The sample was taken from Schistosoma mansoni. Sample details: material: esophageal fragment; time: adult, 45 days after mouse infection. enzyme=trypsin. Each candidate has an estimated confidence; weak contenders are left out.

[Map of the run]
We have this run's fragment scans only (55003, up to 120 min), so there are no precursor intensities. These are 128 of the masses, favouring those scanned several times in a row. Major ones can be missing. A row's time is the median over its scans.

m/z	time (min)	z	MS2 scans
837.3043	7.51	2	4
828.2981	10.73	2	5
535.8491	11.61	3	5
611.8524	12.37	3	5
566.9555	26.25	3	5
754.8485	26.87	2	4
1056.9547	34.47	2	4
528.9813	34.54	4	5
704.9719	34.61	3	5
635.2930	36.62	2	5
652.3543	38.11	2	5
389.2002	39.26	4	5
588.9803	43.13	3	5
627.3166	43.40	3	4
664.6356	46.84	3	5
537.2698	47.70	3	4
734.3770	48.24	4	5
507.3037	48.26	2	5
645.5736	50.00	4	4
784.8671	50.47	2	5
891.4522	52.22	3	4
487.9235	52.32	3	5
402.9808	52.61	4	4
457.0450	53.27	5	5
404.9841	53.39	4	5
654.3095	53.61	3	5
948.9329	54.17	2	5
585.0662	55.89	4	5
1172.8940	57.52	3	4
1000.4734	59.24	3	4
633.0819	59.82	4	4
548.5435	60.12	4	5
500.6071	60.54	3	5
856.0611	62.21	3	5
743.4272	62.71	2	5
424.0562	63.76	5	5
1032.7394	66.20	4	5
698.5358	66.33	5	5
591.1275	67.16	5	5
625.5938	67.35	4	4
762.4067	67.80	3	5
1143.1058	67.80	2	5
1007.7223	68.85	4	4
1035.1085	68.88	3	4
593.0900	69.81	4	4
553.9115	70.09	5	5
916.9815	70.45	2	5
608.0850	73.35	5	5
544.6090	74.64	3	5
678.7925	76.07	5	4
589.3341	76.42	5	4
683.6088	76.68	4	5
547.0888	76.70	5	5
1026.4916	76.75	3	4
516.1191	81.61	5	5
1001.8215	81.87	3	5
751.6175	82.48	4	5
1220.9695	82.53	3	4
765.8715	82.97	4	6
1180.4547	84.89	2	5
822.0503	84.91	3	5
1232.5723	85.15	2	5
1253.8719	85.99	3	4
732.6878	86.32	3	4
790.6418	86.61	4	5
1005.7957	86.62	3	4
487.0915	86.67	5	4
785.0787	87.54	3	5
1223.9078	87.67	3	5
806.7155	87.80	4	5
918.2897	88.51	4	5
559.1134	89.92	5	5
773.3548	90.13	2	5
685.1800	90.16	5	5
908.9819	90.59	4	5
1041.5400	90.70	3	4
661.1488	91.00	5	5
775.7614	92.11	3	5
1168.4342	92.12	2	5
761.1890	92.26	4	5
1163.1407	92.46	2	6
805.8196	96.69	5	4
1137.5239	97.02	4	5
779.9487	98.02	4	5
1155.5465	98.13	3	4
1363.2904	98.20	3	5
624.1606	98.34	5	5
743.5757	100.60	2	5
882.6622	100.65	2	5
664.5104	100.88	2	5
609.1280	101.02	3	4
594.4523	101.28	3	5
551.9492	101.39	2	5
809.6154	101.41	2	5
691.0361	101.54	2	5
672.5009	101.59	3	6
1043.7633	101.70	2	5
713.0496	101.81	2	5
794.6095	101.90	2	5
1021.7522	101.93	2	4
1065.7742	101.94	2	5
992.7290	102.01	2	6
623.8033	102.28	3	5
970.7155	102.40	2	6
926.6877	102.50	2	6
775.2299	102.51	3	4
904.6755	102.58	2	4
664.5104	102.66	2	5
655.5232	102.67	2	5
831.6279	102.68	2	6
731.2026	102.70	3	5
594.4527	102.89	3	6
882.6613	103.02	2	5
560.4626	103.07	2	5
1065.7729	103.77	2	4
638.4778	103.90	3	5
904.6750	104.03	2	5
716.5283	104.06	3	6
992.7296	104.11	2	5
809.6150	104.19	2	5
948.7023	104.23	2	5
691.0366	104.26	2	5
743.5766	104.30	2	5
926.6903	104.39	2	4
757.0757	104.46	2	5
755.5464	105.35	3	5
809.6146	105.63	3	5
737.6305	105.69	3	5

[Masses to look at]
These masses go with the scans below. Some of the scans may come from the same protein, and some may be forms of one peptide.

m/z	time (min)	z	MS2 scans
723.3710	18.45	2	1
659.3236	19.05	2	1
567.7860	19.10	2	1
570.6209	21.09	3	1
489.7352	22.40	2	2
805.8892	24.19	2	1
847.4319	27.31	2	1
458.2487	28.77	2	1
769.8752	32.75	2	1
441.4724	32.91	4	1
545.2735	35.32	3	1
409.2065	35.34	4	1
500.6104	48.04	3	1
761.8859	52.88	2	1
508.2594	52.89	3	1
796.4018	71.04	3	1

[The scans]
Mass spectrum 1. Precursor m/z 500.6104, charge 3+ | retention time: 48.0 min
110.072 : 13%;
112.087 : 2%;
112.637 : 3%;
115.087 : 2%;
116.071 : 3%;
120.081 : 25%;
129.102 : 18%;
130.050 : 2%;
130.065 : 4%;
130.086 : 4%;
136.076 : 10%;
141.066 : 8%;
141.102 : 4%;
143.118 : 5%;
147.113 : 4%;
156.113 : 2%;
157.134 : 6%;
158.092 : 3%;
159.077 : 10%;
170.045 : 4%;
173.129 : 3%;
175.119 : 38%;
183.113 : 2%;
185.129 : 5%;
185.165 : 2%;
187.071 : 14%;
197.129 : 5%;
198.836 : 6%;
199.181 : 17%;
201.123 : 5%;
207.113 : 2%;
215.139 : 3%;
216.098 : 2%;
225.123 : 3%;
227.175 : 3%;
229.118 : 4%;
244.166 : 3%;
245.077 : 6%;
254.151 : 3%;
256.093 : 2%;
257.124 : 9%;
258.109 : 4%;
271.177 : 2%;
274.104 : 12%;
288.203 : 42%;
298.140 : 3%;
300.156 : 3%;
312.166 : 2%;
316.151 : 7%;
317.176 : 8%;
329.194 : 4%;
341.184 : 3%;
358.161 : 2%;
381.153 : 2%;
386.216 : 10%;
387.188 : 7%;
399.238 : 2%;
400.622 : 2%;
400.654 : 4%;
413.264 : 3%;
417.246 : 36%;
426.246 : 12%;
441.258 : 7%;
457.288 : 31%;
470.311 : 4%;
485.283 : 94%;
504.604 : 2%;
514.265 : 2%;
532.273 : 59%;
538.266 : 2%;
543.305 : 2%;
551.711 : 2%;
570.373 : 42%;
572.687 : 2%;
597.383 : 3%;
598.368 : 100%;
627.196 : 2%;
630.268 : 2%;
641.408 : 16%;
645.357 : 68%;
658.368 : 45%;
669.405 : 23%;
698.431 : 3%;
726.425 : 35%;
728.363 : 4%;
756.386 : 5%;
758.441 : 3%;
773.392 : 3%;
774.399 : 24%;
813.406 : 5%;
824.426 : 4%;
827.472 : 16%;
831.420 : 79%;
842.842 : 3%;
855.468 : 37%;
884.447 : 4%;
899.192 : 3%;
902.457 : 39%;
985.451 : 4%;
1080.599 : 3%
Fragment ions:
175.119  y1 +R
288.203  y2 +L
417.246  y3 +E
532.273  y4 +D
645.357  y5 +L
774.399  y6 +E
831.420  y7 +G
902.457  y8 +A
386.216  b3 +[+57.0215]-RAT
485.283  b4 +V
598.368  b5 +L
669.405  b6 +A
726.425  b7 +G
855.468  b8 +E
158.092  y1-NH3
271.177  y2-NH3
399.238  y3-H2O
514.265  y4-H2O
756.386  y6-H2O
813.406  y7-H2O
884.447  y8-H2O
457.288  a4
570.373  a5
641.408  a6
698.431  a7
827.472  a8
157.134  internal LA-CO
159.077  internal GE-CO
173.129  internal TV-CO
183.113  internal TV-H2O
185.129  internal LA
187.071  internal GE
201.123  internal TV
229.118  internal LD
245.077  internal DE
258.109  internal AGE
300.156  internal GEL
358.161  internal ELD
112.087  immonium R-NH3
Matches:
  [+57.0215]-RATVLAGELDELR 65%

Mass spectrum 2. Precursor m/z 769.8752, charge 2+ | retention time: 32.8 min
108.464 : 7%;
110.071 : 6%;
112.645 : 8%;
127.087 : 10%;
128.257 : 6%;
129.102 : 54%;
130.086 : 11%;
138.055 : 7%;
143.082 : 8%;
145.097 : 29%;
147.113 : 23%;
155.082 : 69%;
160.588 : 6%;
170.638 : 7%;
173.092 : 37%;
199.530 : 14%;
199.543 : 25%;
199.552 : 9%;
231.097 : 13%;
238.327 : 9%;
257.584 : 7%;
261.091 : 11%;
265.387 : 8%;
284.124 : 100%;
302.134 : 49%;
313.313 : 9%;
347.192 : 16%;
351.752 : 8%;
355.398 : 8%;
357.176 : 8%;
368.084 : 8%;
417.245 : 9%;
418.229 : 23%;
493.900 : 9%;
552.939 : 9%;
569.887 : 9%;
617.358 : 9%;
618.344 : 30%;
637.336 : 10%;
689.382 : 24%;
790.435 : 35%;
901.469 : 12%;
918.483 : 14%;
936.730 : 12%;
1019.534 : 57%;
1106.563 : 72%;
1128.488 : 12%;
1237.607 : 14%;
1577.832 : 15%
Fragment ions:
147.113  y1 +K
347.192  y3 +AQ[+0.9840]
418.229  y4 +A
618.344  y6 +SL
689.382  y7 +A
790.435  y8 +T
918.483  y9 +Q
1019.534  y10 +T
1106.563  y11 +S
1237.607  y12 +M
173.092  b2 +AT
302.134  b3 +E
129.102  y1-H2O
130.086  y1-NH3
901.469  y9-NH3
155.082  b2-H2O
284.124  b3-H2O
145.097  a2
143.082  internal AA
231.097  internal TE
261.091  internal EM
Matches:
  ATEMSTQTASLAAQ[+0.9840]K 98%

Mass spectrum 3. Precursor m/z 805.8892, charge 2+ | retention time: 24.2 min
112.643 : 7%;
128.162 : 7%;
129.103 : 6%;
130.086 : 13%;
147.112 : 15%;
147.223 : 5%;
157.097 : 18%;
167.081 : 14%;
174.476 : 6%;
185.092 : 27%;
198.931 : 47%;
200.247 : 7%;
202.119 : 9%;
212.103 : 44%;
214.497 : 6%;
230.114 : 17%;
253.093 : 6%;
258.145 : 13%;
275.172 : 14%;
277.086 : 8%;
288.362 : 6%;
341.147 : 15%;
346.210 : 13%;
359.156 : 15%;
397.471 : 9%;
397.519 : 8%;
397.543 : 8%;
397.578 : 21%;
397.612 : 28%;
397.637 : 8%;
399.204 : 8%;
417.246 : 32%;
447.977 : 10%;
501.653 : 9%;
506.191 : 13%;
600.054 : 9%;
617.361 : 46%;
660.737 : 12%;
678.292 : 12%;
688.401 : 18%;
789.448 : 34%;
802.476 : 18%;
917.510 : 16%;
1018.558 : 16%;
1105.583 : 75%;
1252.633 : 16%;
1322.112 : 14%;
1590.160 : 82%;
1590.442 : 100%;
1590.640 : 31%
Fragment ions:
147.112  y1 +K
275.172  y2 +Q
346.210  y3 +A
417.246  y4 +A
617.361  y6 +SL
688.401  y7 +A
789.448  y8 +T
917.510  y9 +Q
1018.558  y10 +T
1105.583  y11 +S
1252.633  y12 +M[+15.9949]
230.114  b2 +[+57.0215]-AT
359.156  b3 +E
506.191  b4 +M[+15.9949]
129.103  y1-H2O
130.086  y1-NH3
258.145  y2-NH3
212.103  b2-H2O
341.147  b3-H2O
202.119  a2
277.086  internal EM[+15.9949]
Matches:
  [+57.0215]-ATEM[+15.9949]STQTASLAAQK 70%

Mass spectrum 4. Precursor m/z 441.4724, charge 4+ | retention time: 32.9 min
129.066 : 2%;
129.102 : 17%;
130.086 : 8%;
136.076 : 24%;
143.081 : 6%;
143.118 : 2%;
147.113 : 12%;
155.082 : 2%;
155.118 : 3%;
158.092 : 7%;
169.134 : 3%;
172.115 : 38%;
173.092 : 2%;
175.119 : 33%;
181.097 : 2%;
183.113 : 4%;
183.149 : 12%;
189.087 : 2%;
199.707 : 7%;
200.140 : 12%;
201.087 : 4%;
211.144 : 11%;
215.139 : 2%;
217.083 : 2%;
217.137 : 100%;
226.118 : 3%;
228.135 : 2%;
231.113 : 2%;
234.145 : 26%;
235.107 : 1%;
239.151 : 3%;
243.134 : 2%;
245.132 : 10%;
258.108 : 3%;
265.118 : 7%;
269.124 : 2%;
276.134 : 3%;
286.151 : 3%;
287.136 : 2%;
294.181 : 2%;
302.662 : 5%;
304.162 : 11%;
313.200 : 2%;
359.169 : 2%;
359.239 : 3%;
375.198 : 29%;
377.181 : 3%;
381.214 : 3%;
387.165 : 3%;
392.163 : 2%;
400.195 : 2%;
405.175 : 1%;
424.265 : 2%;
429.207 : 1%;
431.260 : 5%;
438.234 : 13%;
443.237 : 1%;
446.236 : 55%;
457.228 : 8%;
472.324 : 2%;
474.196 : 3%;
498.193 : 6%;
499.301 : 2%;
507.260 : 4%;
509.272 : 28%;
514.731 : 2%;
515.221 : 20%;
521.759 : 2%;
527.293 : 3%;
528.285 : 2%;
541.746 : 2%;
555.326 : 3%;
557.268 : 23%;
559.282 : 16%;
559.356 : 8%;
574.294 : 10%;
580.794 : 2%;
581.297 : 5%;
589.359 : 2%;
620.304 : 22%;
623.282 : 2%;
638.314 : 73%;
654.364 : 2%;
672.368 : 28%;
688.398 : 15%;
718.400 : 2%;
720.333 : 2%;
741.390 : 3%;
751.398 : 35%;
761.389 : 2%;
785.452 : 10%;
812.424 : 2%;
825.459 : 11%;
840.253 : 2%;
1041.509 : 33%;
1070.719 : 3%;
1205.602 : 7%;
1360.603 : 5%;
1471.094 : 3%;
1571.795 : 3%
Fragment ions:
175.119  y1 +R
304.162  y2 +E
375.198  y3 +A
446.236  y4 +A
574.294  y5 +Q
400.195  b3 +QRD
515.221  b4 +D
457.228  b7(2+) +LRE
1041.509  b8 +Q
158.092  y1-NH3
286.151  y2-H2O
287.136  y2-NH3
429.207  y4-NH3
557.268  y5-NH3
498.193  b4-NH3
387.165  internal RDD
405.175  internal EQF
527.293  internal LREQ
Matches:
  QRDDLREQFQAAER isolated at M+1 99%

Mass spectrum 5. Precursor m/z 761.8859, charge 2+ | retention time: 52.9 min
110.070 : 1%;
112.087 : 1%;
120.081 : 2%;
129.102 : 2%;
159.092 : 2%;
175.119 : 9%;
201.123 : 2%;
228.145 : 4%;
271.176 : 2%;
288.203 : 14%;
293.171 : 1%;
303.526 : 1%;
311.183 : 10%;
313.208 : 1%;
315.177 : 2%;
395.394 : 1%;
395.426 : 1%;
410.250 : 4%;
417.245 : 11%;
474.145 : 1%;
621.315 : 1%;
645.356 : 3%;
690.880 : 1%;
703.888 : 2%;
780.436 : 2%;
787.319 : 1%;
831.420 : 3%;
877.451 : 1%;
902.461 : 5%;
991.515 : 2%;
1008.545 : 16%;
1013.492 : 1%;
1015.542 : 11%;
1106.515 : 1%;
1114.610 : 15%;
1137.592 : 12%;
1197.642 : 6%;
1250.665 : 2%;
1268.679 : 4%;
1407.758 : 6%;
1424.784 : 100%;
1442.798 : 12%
Fragment ions:
175.119  y1 +R
288.203  y2 +L
417.245  y3 +E
645.356  y5 +LD
831.420  y7 +GE
902.461  y8 +A
1015.542  y9 +L
1114.610  y10 +V
228.145  b2 +RA
621.315  b5 +T[+79.9663]VL
1106.515  b10
271.176  y2-NH3
1197.642  y11-H3PO4
1268.679  y12-H3PO4
311.183  b3-H3PO4
410.250  b4-H3PO4
780.436  b8-H3PO4
1008.545  b10-H3PO4
1137.592  b11-H3PO4
1250.665  b12-H3PO4
112.087  immonium R-NH3
Matches:
  RAT[+79.9663]VLAGELDELR 99%

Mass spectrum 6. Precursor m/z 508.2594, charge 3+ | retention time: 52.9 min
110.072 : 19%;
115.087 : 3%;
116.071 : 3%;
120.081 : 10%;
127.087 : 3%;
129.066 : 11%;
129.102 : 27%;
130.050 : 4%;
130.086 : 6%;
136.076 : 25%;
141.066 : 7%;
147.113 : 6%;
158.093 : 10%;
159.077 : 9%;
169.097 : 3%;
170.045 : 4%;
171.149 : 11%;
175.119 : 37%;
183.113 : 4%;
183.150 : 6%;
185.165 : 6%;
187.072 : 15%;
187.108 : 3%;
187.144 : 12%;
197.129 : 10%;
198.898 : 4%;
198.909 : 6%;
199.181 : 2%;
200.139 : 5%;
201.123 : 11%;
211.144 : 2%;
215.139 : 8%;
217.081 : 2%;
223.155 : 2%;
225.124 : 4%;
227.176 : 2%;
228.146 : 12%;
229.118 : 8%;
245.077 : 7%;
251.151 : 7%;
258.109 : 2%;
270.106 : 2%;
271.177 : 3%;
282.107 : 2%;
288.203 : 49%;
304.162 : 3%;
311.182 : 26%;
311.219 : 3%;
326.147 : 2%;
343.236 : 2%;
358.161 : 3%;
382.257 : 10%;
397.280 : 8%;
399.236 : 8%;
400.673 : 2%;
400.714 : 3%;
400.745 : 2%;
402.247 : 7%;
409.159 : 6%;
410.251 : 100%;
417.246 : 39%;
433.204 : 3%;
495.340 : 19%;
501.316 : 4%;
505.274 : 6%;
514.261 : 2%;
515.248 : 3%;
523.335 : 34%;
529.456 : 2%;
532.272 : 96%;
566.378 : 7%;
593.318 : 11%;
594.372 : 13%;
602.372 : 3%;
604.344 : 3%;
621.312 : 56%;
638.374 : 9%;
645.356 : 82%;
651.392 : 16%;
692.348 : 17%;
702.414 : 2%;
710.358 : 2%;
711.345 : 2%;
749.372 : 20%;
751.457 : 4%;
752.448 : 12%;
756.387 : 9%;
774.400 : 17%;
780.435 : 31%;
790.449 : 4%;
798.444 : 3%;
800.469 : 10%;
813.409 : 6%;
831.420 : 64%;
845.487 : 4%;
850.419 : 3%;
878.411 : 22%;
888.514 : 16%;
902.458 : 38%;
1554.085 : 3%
The same neutral mass as scan 5, at another charge and at about the same time. Recurring here: scan 5's b2, b5, y1, y2, y3, y5, y7 and y8.
Fragment ions:
175.119  y1 +R
288.203  y2 +L
417.246  y3 +E
532.272  y4 +D
645.356  y5 +L
774.400  y6 +E
831.420  y7 +G
902.458  y8 +A
228.146  b2 +RA
409.159  b3 +T[+79.9663]
621.312  b5 +VL
692.348  b6 +A
749.372  b7 +G
878.411  b8 +E
158.093  y1-NH3
271.177  y2-NH3
399.236  y3-H2O
514.261  y4-H2O
515.248  y4-NH3
756.387  y6-H2O
813.409  y7-H2O
311.182  b3-H3PO4
410.251  b4-H3PO4
523.335  b5-H3PO4
594.372  b6-H3PO4
651.392  b7-H3PO4
780.435  b8-H3PO4
593.318  a5
850.419  a8
129.066  internal AG
159.077  internal GE-CO
187.072  internal GE
201.123  internal LD-CO
217.081  internal DE-CO
229.118  internal LD
245.077  internal DE
258.109  internal AGE
358.161  internal ELD
Matches:
  RAT[+79.9663]VLAGELDELR 99%

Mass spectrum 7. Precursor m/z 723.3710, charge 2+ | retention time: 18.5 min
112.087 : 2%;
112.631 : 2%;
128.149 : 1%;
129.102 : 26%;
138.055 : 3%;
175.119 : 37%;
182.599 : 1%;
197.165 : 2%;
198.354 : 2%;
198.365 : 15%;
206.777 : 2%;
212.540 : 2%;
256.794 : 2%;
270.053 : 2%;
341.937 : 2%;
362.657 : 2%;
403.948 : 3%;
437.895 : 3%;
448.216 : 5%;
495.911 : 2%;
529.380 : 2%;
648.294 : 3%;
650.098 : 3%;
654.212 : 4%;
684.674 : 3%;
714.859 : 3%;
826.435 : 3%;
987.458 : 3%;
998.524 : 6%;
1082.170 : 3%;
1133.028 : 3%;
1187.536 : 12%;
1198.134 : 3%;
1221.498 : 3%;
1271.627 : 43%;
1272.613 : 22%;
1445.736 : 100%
Fragment ions:
175.119  y1 +R
448.216  y4 +ASD
648.294  y6 +AE
998.524  b9
1271.627  b12 +ASD
987.458  y9-NH3
1187.536  y11-NH3
714.859  precursor-NH3(2+)
1445.736  precursor
112.087  immonium R-NH3
Matches:
  KIAEAERAEASDR 90%

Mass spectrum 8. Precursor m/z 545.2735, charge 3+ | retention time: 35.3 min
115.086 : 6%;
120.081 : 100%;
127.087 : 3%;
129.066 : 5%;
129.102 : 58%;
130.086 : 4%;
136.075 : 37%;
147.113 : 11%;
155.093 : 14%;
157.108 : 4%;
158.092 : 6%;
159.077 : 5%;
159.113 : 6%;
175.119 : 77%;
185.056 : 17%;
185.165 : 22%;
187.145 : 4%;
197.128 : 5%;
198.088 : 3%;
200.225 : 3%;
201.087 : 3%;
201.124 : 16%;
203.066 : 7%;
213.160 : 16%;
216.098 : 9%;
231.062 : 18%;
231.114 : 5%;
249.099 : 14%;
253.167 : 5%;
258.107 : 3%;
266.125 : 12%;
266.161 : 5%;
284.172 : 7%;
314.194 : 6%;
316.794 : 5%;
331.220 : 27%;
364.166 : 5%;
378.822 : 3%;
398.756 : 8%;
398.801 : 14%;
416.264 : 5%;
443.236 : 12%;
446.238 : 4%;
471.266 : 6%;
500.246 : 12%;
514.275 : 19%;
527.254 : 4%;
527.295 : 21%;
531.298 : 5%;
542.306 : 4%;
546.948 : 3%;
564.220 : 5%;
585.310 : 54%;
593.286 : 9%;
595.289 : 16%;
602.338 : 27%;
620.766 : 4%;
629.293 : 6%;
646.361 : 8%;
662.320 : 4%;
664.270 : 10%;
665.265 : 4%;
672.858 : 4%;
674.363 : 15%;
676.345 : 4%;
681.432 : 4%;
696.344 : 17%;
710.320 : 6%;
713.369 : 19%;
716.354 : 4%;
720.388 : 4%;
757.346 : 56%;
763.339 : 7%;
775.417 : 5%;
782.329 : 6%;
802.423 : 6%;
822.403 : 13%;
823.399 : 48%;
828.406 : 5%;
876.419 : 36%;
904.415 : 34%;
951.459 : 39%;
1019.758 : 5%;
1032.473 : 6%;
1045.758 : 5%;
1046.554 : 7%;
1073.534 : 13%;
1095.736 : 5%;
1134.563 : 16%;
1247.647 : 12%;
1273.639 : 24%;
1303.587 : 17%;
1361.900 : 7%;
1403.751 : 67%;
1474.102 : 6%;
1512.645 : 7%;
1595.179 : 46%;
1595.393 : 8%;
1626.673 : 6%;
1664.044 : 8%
Fragment ions:
175.119  y1 +R
331.220  y2 +R
531.298  y4 +AE
602.338  y5 +A
1134.563  y9
1403.751  y11 +LR
231.062  b2 +DD
500.246  b4 +LR
629.293  b5 +E
757.346  b6 +Q
904.415  b7 +F
1032.473  b8 +Q
1303.587  b11 +AAE
157.108  y1-H2O
158.092  y1-NH3
314.194  y2-NH3
443.236  y3-NH3
514.275  y4-NH3
585.310  y5-NH3
713.369  y6-NH3
1273.639  y10-NH3
203.066  a2
876.419  a7
201.087  internal AE
258.107  internal EQ
527.295  internal LREQ
120.081  immonium F
Matches:
  DDLREQFQAAERR 99%

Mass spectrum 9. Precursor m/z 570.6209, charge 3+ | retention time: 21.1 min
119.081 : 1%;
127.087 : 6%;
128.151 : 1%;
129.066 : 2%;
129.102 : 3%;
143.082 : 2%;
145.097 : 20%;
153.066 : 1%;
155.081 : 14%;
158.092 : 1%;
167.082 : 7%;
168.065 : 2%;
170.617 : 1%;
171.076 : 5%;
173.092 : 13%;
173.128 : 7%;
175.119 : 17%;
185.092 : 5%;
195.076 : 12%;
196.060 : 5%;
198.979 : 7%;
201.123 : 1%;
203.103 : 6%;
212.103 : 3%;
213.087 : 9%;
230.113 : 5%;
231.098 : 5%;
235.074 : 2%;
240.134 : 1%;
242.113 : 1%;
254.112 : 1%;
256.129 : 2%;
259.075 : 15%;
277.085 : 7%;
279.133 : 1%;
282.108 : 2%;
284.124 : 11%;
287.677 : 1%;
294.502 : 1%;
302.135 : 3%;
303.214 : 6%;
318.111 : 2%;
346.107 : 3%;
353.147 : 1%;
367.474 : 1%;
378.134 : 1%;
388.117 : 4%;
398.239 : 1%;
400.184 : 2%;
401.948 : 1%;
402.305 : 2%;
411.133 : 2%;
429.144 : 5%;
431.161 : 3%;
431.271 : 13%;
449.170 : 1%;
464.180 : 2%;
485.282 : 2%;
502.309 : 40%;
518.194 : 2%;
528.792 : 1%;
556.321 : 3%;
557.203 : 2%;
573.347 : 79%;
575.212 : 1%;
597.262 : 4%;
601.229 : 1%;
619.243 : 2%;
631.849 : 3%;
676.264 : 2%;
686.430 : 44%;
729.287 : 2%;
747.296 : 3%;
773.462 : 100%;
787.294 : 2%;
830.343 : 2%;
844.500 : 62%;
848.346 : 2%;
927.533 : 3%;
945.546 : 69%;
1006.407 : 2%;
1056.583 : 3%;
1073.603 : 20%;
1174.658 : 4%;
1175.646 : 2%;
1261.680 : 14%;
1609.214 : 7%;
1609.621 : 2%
Fragment ions:
175.119  y1 +R
303.214  y2 +K
431.271  y3 +Q
502.309  y4 +A
573.347  y5 +A
686.430  y6 +L
773.462  y7 +S
844.500  y8 +A
945.546  y9 +T
1073.603  y10 +Q
1174.658  y11 +T
1261.680  y12 +S
173.092  b2 +AT
302.135  b3 +E
449.170  b4 +M[+15.9949]
158.092  y1-NH3
485.282  y4-NH3
556.321  y5-NH3
927.533  y9-H2O
1056.583  y10-NH3
528.792  y10-NH3(2+)
155.081  b2-H2O
284.124  b3-H2O
431.161  b4-H2O
518.194  b5-H2O
619.243  b6-H2O
747.296  b7-H2O
848.346  b8-H2O
1006.407  b10-H2O
145.097  a2
143.082  internal AA
173.128  internal SL-CO
201.123  internal SL
203.103  internal TE-CO
212.103  internal TQ-H2O
213.087  internal TE-H2O
230.113  internal TQ
231.098  internal TE
235.074  internal M[+15.9949]S
259.075  internal EM[+15.9949]-H2O
277.085  internal EM[+15.9949]
378.134  internal TEM[+15.9949]
464.180  internal M[+15.9949]STQ
Matches:
  ATEM[+15.9949]STQTASLAAQKR 99%

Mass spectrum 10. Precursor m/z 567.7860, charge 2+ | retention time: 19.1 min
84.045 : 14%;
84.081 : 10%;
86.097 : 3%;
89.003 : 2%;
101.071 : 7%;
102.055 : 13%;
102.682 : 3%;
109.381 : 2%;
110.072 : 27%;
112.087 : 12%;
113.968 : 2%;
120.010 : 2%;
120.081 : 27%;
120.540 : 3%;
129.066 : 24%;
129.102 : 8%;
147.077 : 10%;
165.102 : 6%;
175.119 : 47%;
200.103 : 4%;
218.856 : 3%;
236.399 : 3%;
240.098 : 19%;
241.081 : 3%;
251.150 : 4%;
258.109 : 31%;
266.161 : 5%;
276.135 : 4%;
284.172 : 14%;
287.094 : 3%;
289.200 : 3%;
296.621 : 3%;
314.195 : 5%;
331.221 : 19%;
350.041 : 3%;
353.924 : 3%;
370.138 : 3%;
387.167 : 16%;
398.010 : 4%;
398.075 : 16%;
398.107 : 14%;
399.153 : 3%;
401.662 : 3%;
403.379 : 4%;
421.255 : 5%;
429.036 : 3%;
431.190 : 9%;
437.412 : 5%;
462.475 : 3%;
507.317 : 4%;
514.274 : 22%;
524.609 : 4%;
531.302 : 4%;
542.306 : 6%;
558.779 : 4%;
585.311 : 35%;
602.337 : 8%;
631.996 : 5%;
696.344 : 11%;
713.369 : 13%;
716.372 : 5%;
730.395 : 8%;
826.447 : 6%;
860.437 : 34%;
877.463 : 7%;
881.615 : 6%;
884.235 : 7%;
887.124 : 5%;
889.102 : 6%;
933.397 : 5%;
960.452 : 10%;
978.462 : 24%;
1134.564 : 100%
Compared with scan 8, the neutral mass is about 499.24 Da lighter. Recurring here: scan 8's y1, y2, y4 and y5. Shifted by that mass: that scan's b6 to 258.109 (b2 here).
Fragment ions:
175.119  y1 +R
331.221  y2 +R
531.302  y4 +AE
602.337  y5 +A
730.395  y6 +Q
877.463  y7 +F
258.109  b2 +EQ
960.452  b8
314.195  y2-NH3
514.274  y4-NH3
585.311  y5-NH3
713.369  y6-NH3
860.437  y7-NH3
240.098  b2-H2O
241.081  b2-NH3
387.167  b3-H2O
102.055  a1
558.779  precursor-H2O(2+)
1134.564  precursor
200.103  internal QA
276.135  internal QF
84.045  immonium E-H2O
101.071  immonium Q
112.087  immonium R-NH3
120.081  immonium F
Matches:
  EQFQAAERR 99%

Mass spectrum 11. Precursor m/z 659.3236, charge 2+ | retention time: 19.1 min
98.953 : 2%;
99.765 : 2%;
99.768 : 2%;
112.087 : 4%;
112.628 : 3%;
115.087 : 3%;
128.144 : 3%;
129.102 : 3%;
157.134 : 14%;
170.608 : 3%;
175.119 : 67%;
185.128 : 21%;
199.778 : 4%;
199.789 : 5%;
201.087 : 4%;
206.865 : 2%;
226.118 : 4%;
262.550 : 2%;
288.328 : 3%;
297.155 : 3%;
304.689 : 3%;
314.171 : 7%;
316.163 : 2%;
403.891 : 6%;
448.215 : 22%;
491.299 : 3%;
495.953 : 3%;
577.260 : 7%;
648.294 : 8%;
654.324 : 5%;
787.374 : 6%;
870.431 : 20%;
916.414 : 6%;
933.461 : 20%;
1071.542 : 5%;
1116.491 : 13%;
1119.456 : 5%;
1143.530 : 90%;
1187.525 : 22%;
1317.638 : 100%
Against scan 7, this peptide measures about 128.09 Da lighter. The peaks in common include that scan's y1, y4 and y6. Shifted by that mass: scan 7's b9 to 870.431 (b8 here), b12 to 1143.530 (b11 here).
Fragment ions:
175.119  y1 +R
448.215  y4 +ASD
577.260  y5 +E
648.294  y6 +A
185.128  b2 +IA
314.171  b3 +E
870.431  b8
1143.530  b11 +ASD
787.374  y7-NH3
916.414  y8-NH3
1116.491  y10-NH3
1187.525  y11-NH3
157.134  a2
1317.638  precursor
201.087  internal AE
112.087  immonium R-NH3
Matches:
  IAEAERAEASDR 99%

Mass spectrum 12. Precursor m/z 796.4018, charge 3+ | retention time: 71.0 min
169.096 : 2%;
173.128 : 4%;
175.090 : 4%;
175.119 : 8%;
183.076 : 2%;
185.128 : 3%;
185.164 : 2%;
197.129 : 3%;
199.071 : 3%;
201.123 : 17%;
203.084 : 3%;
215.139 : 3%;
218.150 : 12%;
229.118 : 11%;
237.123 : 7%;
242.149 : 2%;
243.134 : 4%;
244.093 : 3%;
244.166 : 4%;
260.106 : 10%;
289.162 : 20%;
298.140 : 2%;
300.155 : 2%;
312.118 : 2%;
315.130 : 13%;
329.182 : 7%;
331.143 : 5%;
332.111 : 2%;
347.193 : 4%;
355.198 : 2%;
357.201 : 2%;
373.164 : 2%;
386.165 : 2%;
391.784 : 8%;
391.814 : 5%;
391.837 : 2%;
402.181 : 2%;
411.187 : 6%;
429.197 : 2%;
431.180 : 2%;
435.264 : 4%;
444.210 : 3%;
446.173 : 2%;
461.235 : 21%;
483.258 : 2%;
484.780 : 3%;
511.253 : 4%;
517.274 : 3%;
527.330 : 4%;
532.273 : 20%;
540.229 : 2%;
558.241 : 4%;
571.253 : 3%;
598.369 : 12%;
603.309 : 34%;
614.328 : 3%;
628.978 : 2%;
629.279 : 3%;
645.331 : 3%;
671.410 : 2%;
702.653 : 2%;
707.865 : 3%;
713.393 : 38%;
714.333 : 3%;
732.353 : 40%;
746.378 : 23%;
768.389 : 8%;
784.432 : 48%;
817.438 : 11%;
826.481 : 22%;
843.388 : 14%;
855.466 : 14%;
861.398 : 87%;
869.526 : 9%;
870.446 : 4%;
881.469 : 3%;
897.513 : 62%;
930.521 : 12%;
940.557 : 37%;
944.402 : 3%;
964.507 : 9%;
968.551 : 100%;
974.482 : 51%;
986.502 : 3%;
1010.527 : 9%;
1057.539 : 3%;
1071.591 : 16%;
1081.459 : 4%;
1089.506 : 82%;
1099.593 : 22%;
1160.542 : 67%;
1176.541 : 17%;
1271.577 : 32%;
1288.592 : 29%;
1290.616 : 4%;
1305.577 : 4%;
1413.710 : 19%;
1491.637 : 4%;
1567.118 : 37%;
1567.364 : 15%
Fragment ions:
218.150  y2 +AK
347.193  y3 +E
461.235  y4 +N
532.273  y5 +A
603.309  y6 +A
732.353  y7 +E
861.398  y8 +E
974.482  y9 +L
1089.506  y10 +D
1160.542  y11 +A
1288.592  y12 +Q
527.330  b4
598.369  b5 +A
713.393  b6 +D
357.201  b6(2+)
826.481  b7 +L
897.513  b8 +A
968.551  b9 +A
484.780  b9(2+)
1099.593  b10 +M
614.328  b11(2+) +Q
1413.710  b13 +AD
201.123  y2-NH3
329.182  y3-H2O
444.210  y4-NH3
843.388  y8-H2O
1271.577  y12-NH3
869.526  a8
940.557  a9
1071.591  a10
175.090  internal AM-CO
185.128  internal LA
203.084  internal AM
215.139  internal LE-CO
229.118  internal DL
243.134  internal LE
244.093  internal NE
260.106  internal MQ
300.155  internal ADL
315.130  internal QAD
331.143  internal AMQ
386.165  internal EAAN
402.181  internal AAMQ
429.197  internal LEAD
446.173  internal MQAD
Matches:
  RKLEADLAAMQADLEEAANEAK 99%
Probably co-isolated: APAGGIDSVLTVESDIDTQLDNR (3+, m/z 796.06): b2 169.096, y1 175.119, y2 289.162, y4 517.274, y5 645.331, y6 746.378, b9 768.389, b10 881.469

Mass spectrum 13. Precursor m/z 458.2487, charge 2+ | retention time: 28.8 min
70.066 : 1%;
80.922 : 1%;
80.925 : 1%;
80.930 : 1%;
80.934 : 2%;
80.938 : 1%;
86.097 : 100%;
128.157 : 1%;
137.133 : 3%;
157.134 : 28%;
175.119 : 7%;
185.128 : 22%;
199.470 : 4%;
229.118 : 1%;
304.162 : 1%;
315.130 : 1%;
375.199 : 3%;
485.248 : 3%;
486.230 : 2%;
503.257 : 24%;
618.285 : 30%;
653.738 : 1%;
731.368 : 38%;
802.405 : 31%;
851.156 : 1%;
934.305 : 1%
Fragment ions:
175.119  y1 +R
304.162  y2 +E
375.199  y3 +A
503.257  y4 +Q
618.285  y5 +D
731.368  y6 +L
802.405  y7 +A
185.128  b2 +IA
485.248  y4-H2O
486.230  y4-NH3
157.134  a2
229.118  internal LD
315.130  internal DQA
86.097  immonium L/I
Matches:
  IALDQAER 99%

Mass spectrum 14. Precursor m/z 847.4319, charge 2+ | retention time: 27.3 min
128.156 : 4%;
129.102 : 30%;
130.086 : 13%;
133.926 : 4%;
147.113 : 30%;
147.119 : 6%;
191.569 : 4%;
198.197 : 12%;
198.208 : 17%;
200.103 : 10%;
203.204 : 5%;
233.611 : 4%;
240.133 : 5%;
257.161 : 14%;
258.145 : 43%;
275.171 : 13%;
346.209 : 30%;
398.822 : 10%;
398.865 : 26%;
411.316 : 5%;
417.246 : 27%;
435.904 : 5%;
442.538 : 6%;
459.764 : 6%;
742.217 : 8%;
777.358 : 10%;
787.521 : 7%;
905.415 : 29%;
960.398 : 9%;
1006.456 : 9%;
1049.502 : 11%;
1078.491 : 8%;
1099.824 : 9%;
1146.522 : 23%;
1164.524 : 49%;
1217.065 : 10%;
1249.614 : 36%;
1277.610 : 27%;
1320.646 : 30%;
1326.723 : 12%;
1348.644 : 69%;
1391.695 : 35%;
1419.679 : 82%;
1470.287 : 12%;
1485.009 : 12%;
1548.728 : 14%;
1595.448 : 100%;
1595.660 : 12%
Fragment ions:
147.113  y1 +K
275.171  y2 +Q
346.209  y3 +A
417.246  y4 +A
777.358  b7
905.415  b8 +Q
1006.456  b9 +T
1164.524  b11 +AS
1277.610  b12 +L
1348.644  b13 +A
1419.679  b14 +A
129.102  y1-H2O
130.086  y1-NH3
257.161  y2-H2O
258.145  y2-NH3
1146.522  b11-H2O
1249.614  a12
1391.695  a14
200.103  internal AQ
Matches:
  RATEMSTQTASLAAQK 99%

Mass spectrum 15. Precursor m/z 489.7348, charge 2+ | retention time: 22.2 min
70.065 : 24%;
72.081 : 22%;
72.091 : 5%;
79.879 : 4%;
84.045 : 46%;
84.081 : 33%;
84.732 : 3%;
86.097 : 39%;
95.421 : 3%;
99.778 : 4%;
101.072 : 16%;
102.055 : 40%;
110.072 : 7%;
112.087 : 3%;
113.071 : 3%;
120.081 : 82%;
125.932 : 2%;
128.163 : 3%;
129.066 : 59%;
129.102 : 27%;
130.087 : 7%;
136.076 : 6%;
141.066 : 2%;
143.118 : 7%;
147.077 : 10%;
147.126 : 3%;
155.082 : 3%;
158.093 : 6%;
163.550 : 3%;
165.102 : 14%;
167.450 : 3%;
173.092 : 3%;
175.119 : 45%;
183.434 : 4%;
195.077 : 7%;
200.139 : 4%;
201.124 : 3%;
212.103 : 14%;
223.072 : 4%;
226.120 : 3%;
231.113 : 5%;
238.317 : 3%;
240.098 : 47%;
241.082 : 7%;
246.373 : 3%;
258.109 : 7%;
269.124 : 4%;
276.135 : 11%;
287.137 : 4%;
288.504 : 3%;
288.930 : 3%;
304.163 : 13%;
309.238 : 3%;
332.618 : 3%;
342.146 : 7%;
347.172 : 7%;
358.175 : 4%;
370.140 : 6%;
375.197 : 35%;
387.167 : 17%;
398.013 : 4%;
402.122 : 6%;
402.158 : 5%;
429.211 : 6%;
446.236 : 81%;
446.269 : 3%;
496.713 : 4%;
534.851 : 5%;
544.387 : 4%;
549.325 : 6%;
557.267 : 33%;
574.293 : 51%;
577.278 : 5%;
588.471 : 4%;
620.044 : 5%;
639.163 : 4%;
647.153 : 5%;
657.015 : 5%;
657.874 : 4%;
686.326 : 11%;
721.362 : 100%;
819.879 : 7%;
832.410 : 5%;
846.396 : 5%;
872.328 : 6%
Relative to scan 10, this peptide measures about 156.10 Da lighter. The peaks in common include scan 10's b2 and y1. Moved by the same mass: scan 10's y4 to 375.197 (y3 here), y5 to 446.236 (y4 here), y6 to 574.293 (y5 here), y7 to 721.362 (y6 here).
Fragment ions:
175.119  y1 +R
304.163  y2 +E
375.197  y3 +A
446.236  y4 +A
574.293  y5 +Q
721.362  y6 +F
258.109  b2 +EQ
158.093  y1-NH3
287.137  y2-NH3
358.175  y3-NH3
429.211  y4-NH3
557.267  y5-NH3
240.098  b2-H2O
241.082  b2-NH3
387.167  b3-H2O
102.055  a1
276.135  internal QF
347.172  internal FQA
84.045  immonium E-H2O
101.072  immonium Q
112.087  immonium R-NH3
120.081  immonium F
Matches:
  EQFQAAER 99%

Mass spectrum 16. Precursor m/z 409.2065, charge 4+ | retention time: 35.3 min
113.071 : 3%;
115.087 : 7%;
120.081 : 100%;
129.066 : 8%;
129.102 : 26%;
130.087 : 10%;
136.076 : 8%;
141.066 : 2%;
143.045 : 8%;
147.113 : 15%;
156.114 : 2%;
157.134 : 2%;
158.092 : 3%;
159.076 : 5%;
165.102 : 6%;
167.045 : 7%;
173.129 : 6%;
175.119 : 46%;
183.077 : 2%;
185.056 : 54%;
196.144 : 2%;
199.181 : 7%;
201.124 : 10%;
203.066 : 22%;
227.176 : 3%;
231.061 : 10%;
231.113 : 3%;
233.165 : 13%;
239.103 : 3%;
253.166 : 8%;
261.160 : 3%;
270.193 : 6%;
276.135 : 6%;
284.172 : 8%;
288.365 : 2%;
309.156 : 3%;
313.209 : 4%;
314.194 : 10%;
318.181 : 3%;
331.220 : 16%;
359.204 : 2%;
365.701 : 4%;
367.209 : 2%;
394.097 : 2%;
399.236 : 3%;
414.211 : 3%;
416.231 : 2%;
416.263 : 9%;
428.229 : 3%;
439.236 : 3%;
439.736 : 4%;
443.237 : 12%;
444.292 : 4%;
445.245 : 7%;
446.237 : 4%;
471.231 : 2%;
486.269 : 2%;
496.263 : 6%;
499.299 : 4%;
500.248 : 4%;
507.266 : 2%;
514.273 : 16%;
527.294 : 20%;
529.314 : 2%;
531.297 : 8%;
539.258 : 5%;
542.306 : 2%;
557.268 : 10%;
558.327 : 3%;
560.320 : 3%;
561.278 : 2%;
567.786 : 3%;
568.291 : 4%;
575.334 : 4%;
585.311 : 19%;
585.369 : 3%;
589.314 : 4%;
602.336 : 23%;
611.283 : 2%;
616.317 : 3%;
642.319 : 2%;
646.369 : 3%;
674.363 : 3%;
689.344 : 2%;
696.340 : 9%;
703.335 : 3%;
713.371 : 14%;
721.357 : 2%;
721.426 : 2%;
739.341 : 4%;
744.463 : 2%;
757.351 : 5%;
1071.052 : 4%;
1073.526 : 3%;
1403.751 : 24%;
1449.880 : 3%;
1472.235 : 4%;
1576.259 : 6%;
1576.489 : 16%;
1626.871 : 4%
Same neutral mass as scan 8, in a different charge state and at about the same time. Recurring here: that scan's b2, b4, b6, y1, y2, y4, y5 and y11.
Fragment ions:
175.119  y1 +R
331.220  y2 +R
531.297  y4 +AE
602.336  y5 +A
365.701  y6(2+) +Q
439.236  y7(2+) +F
567.786  y9(2+) +EQ
1403.751  y11 +LR
231.061  b2 +DD
500.248  b4 +LR
757.351  b6 +EQ
158.092  y1-NH3
313.209  y2-H2O
314.194  y2-NH3
443.237  y3-NH3
514.273  y4-NH3
585.311  y5-NH3
713.371  y6-NH3
611.283  b5-H2O
739.341  b6-H2O
203.066  a2
270.193  internal LR
276.135  internal QF
399.236  internal LRE
414.211  internal REQ
527.294  internal LREQ
561.278  internal REQF
120.081  immonium F
Matches:
  DDLREQFQAAERR 99%

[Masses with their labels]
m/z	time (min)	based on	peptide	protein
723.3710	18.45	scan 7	KIAEAERAEASDR	Paramyosin (A0A3Q0KIP4)
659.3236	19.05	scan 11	IAEAERAEASDR	Paramyosin (A0A3Q0KIP4)
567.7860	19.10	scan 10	EQFQAAERR	Paramyosin (A0A3Q0KIP4)
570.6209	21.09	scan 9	ATEM[+15.9949]STQTASLAAQKR	Paramyosin (A0A3Q0KIP4)
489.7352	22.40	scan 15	EQFQAAER	Paramyosin (A0A3Q0KIP4)
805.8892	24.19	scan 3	[+57.0215]-ATEM[+15.9949]STQTASLAAQK (uncertain)	Paramyosin (A0A3Q0KIP4), if the peptide is right
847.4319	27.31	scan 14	RATEMSTQTASLAAQK	Paramyosin (A0A3Q0KIP4)
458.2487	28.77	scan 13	IALDQAER	Paramyosin (A0A3Q0KIP4)
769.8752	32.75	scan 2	ATEMSTQTASLAAQ[+0.9840]K	Paramyosin (A0A3Q0KIP4)
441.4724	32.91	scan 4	QRDDLREQFQAAER isolated at M+1	Paramyosin (A0A3Q0KIP4)
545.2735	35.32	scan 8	DDLREQFQAAERR	Paramyosin (A0A3Q0KIP4)
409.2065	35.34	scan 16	DDLREQFQAAERR	Paramyosin (A0A3Q0KIP4)
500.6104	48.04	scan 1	[+57.0215]-RATVLAGELDELR (uncertain)	Paramyosin (A0A3Q0KIP4), if the peptide is right
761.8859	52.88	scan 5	RAT[+79.9663]VLAGELDELR	Paramyosin (A0A3Q0KIP4)
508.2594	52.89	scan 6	RAT[+79.9663]VLAGELDELR	Paramyosin (A0A3Q0KIP4)
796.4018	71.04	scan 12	RKLEADLAAMQADLEEAANEAK	Paramyosin (A0A3Q0KIP4)

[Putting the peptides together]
- Scans 2, 4, 5, 6, 7, 8, 9, 10, 11, 12, 13, 14, 15 and 16: 12 peptides of Paramyosin (A0A3Q0KIP4). These scans cover residues 1649-1683 and 1686-1735 of its 1946 residues. Scans 1 and 3 may belong here too.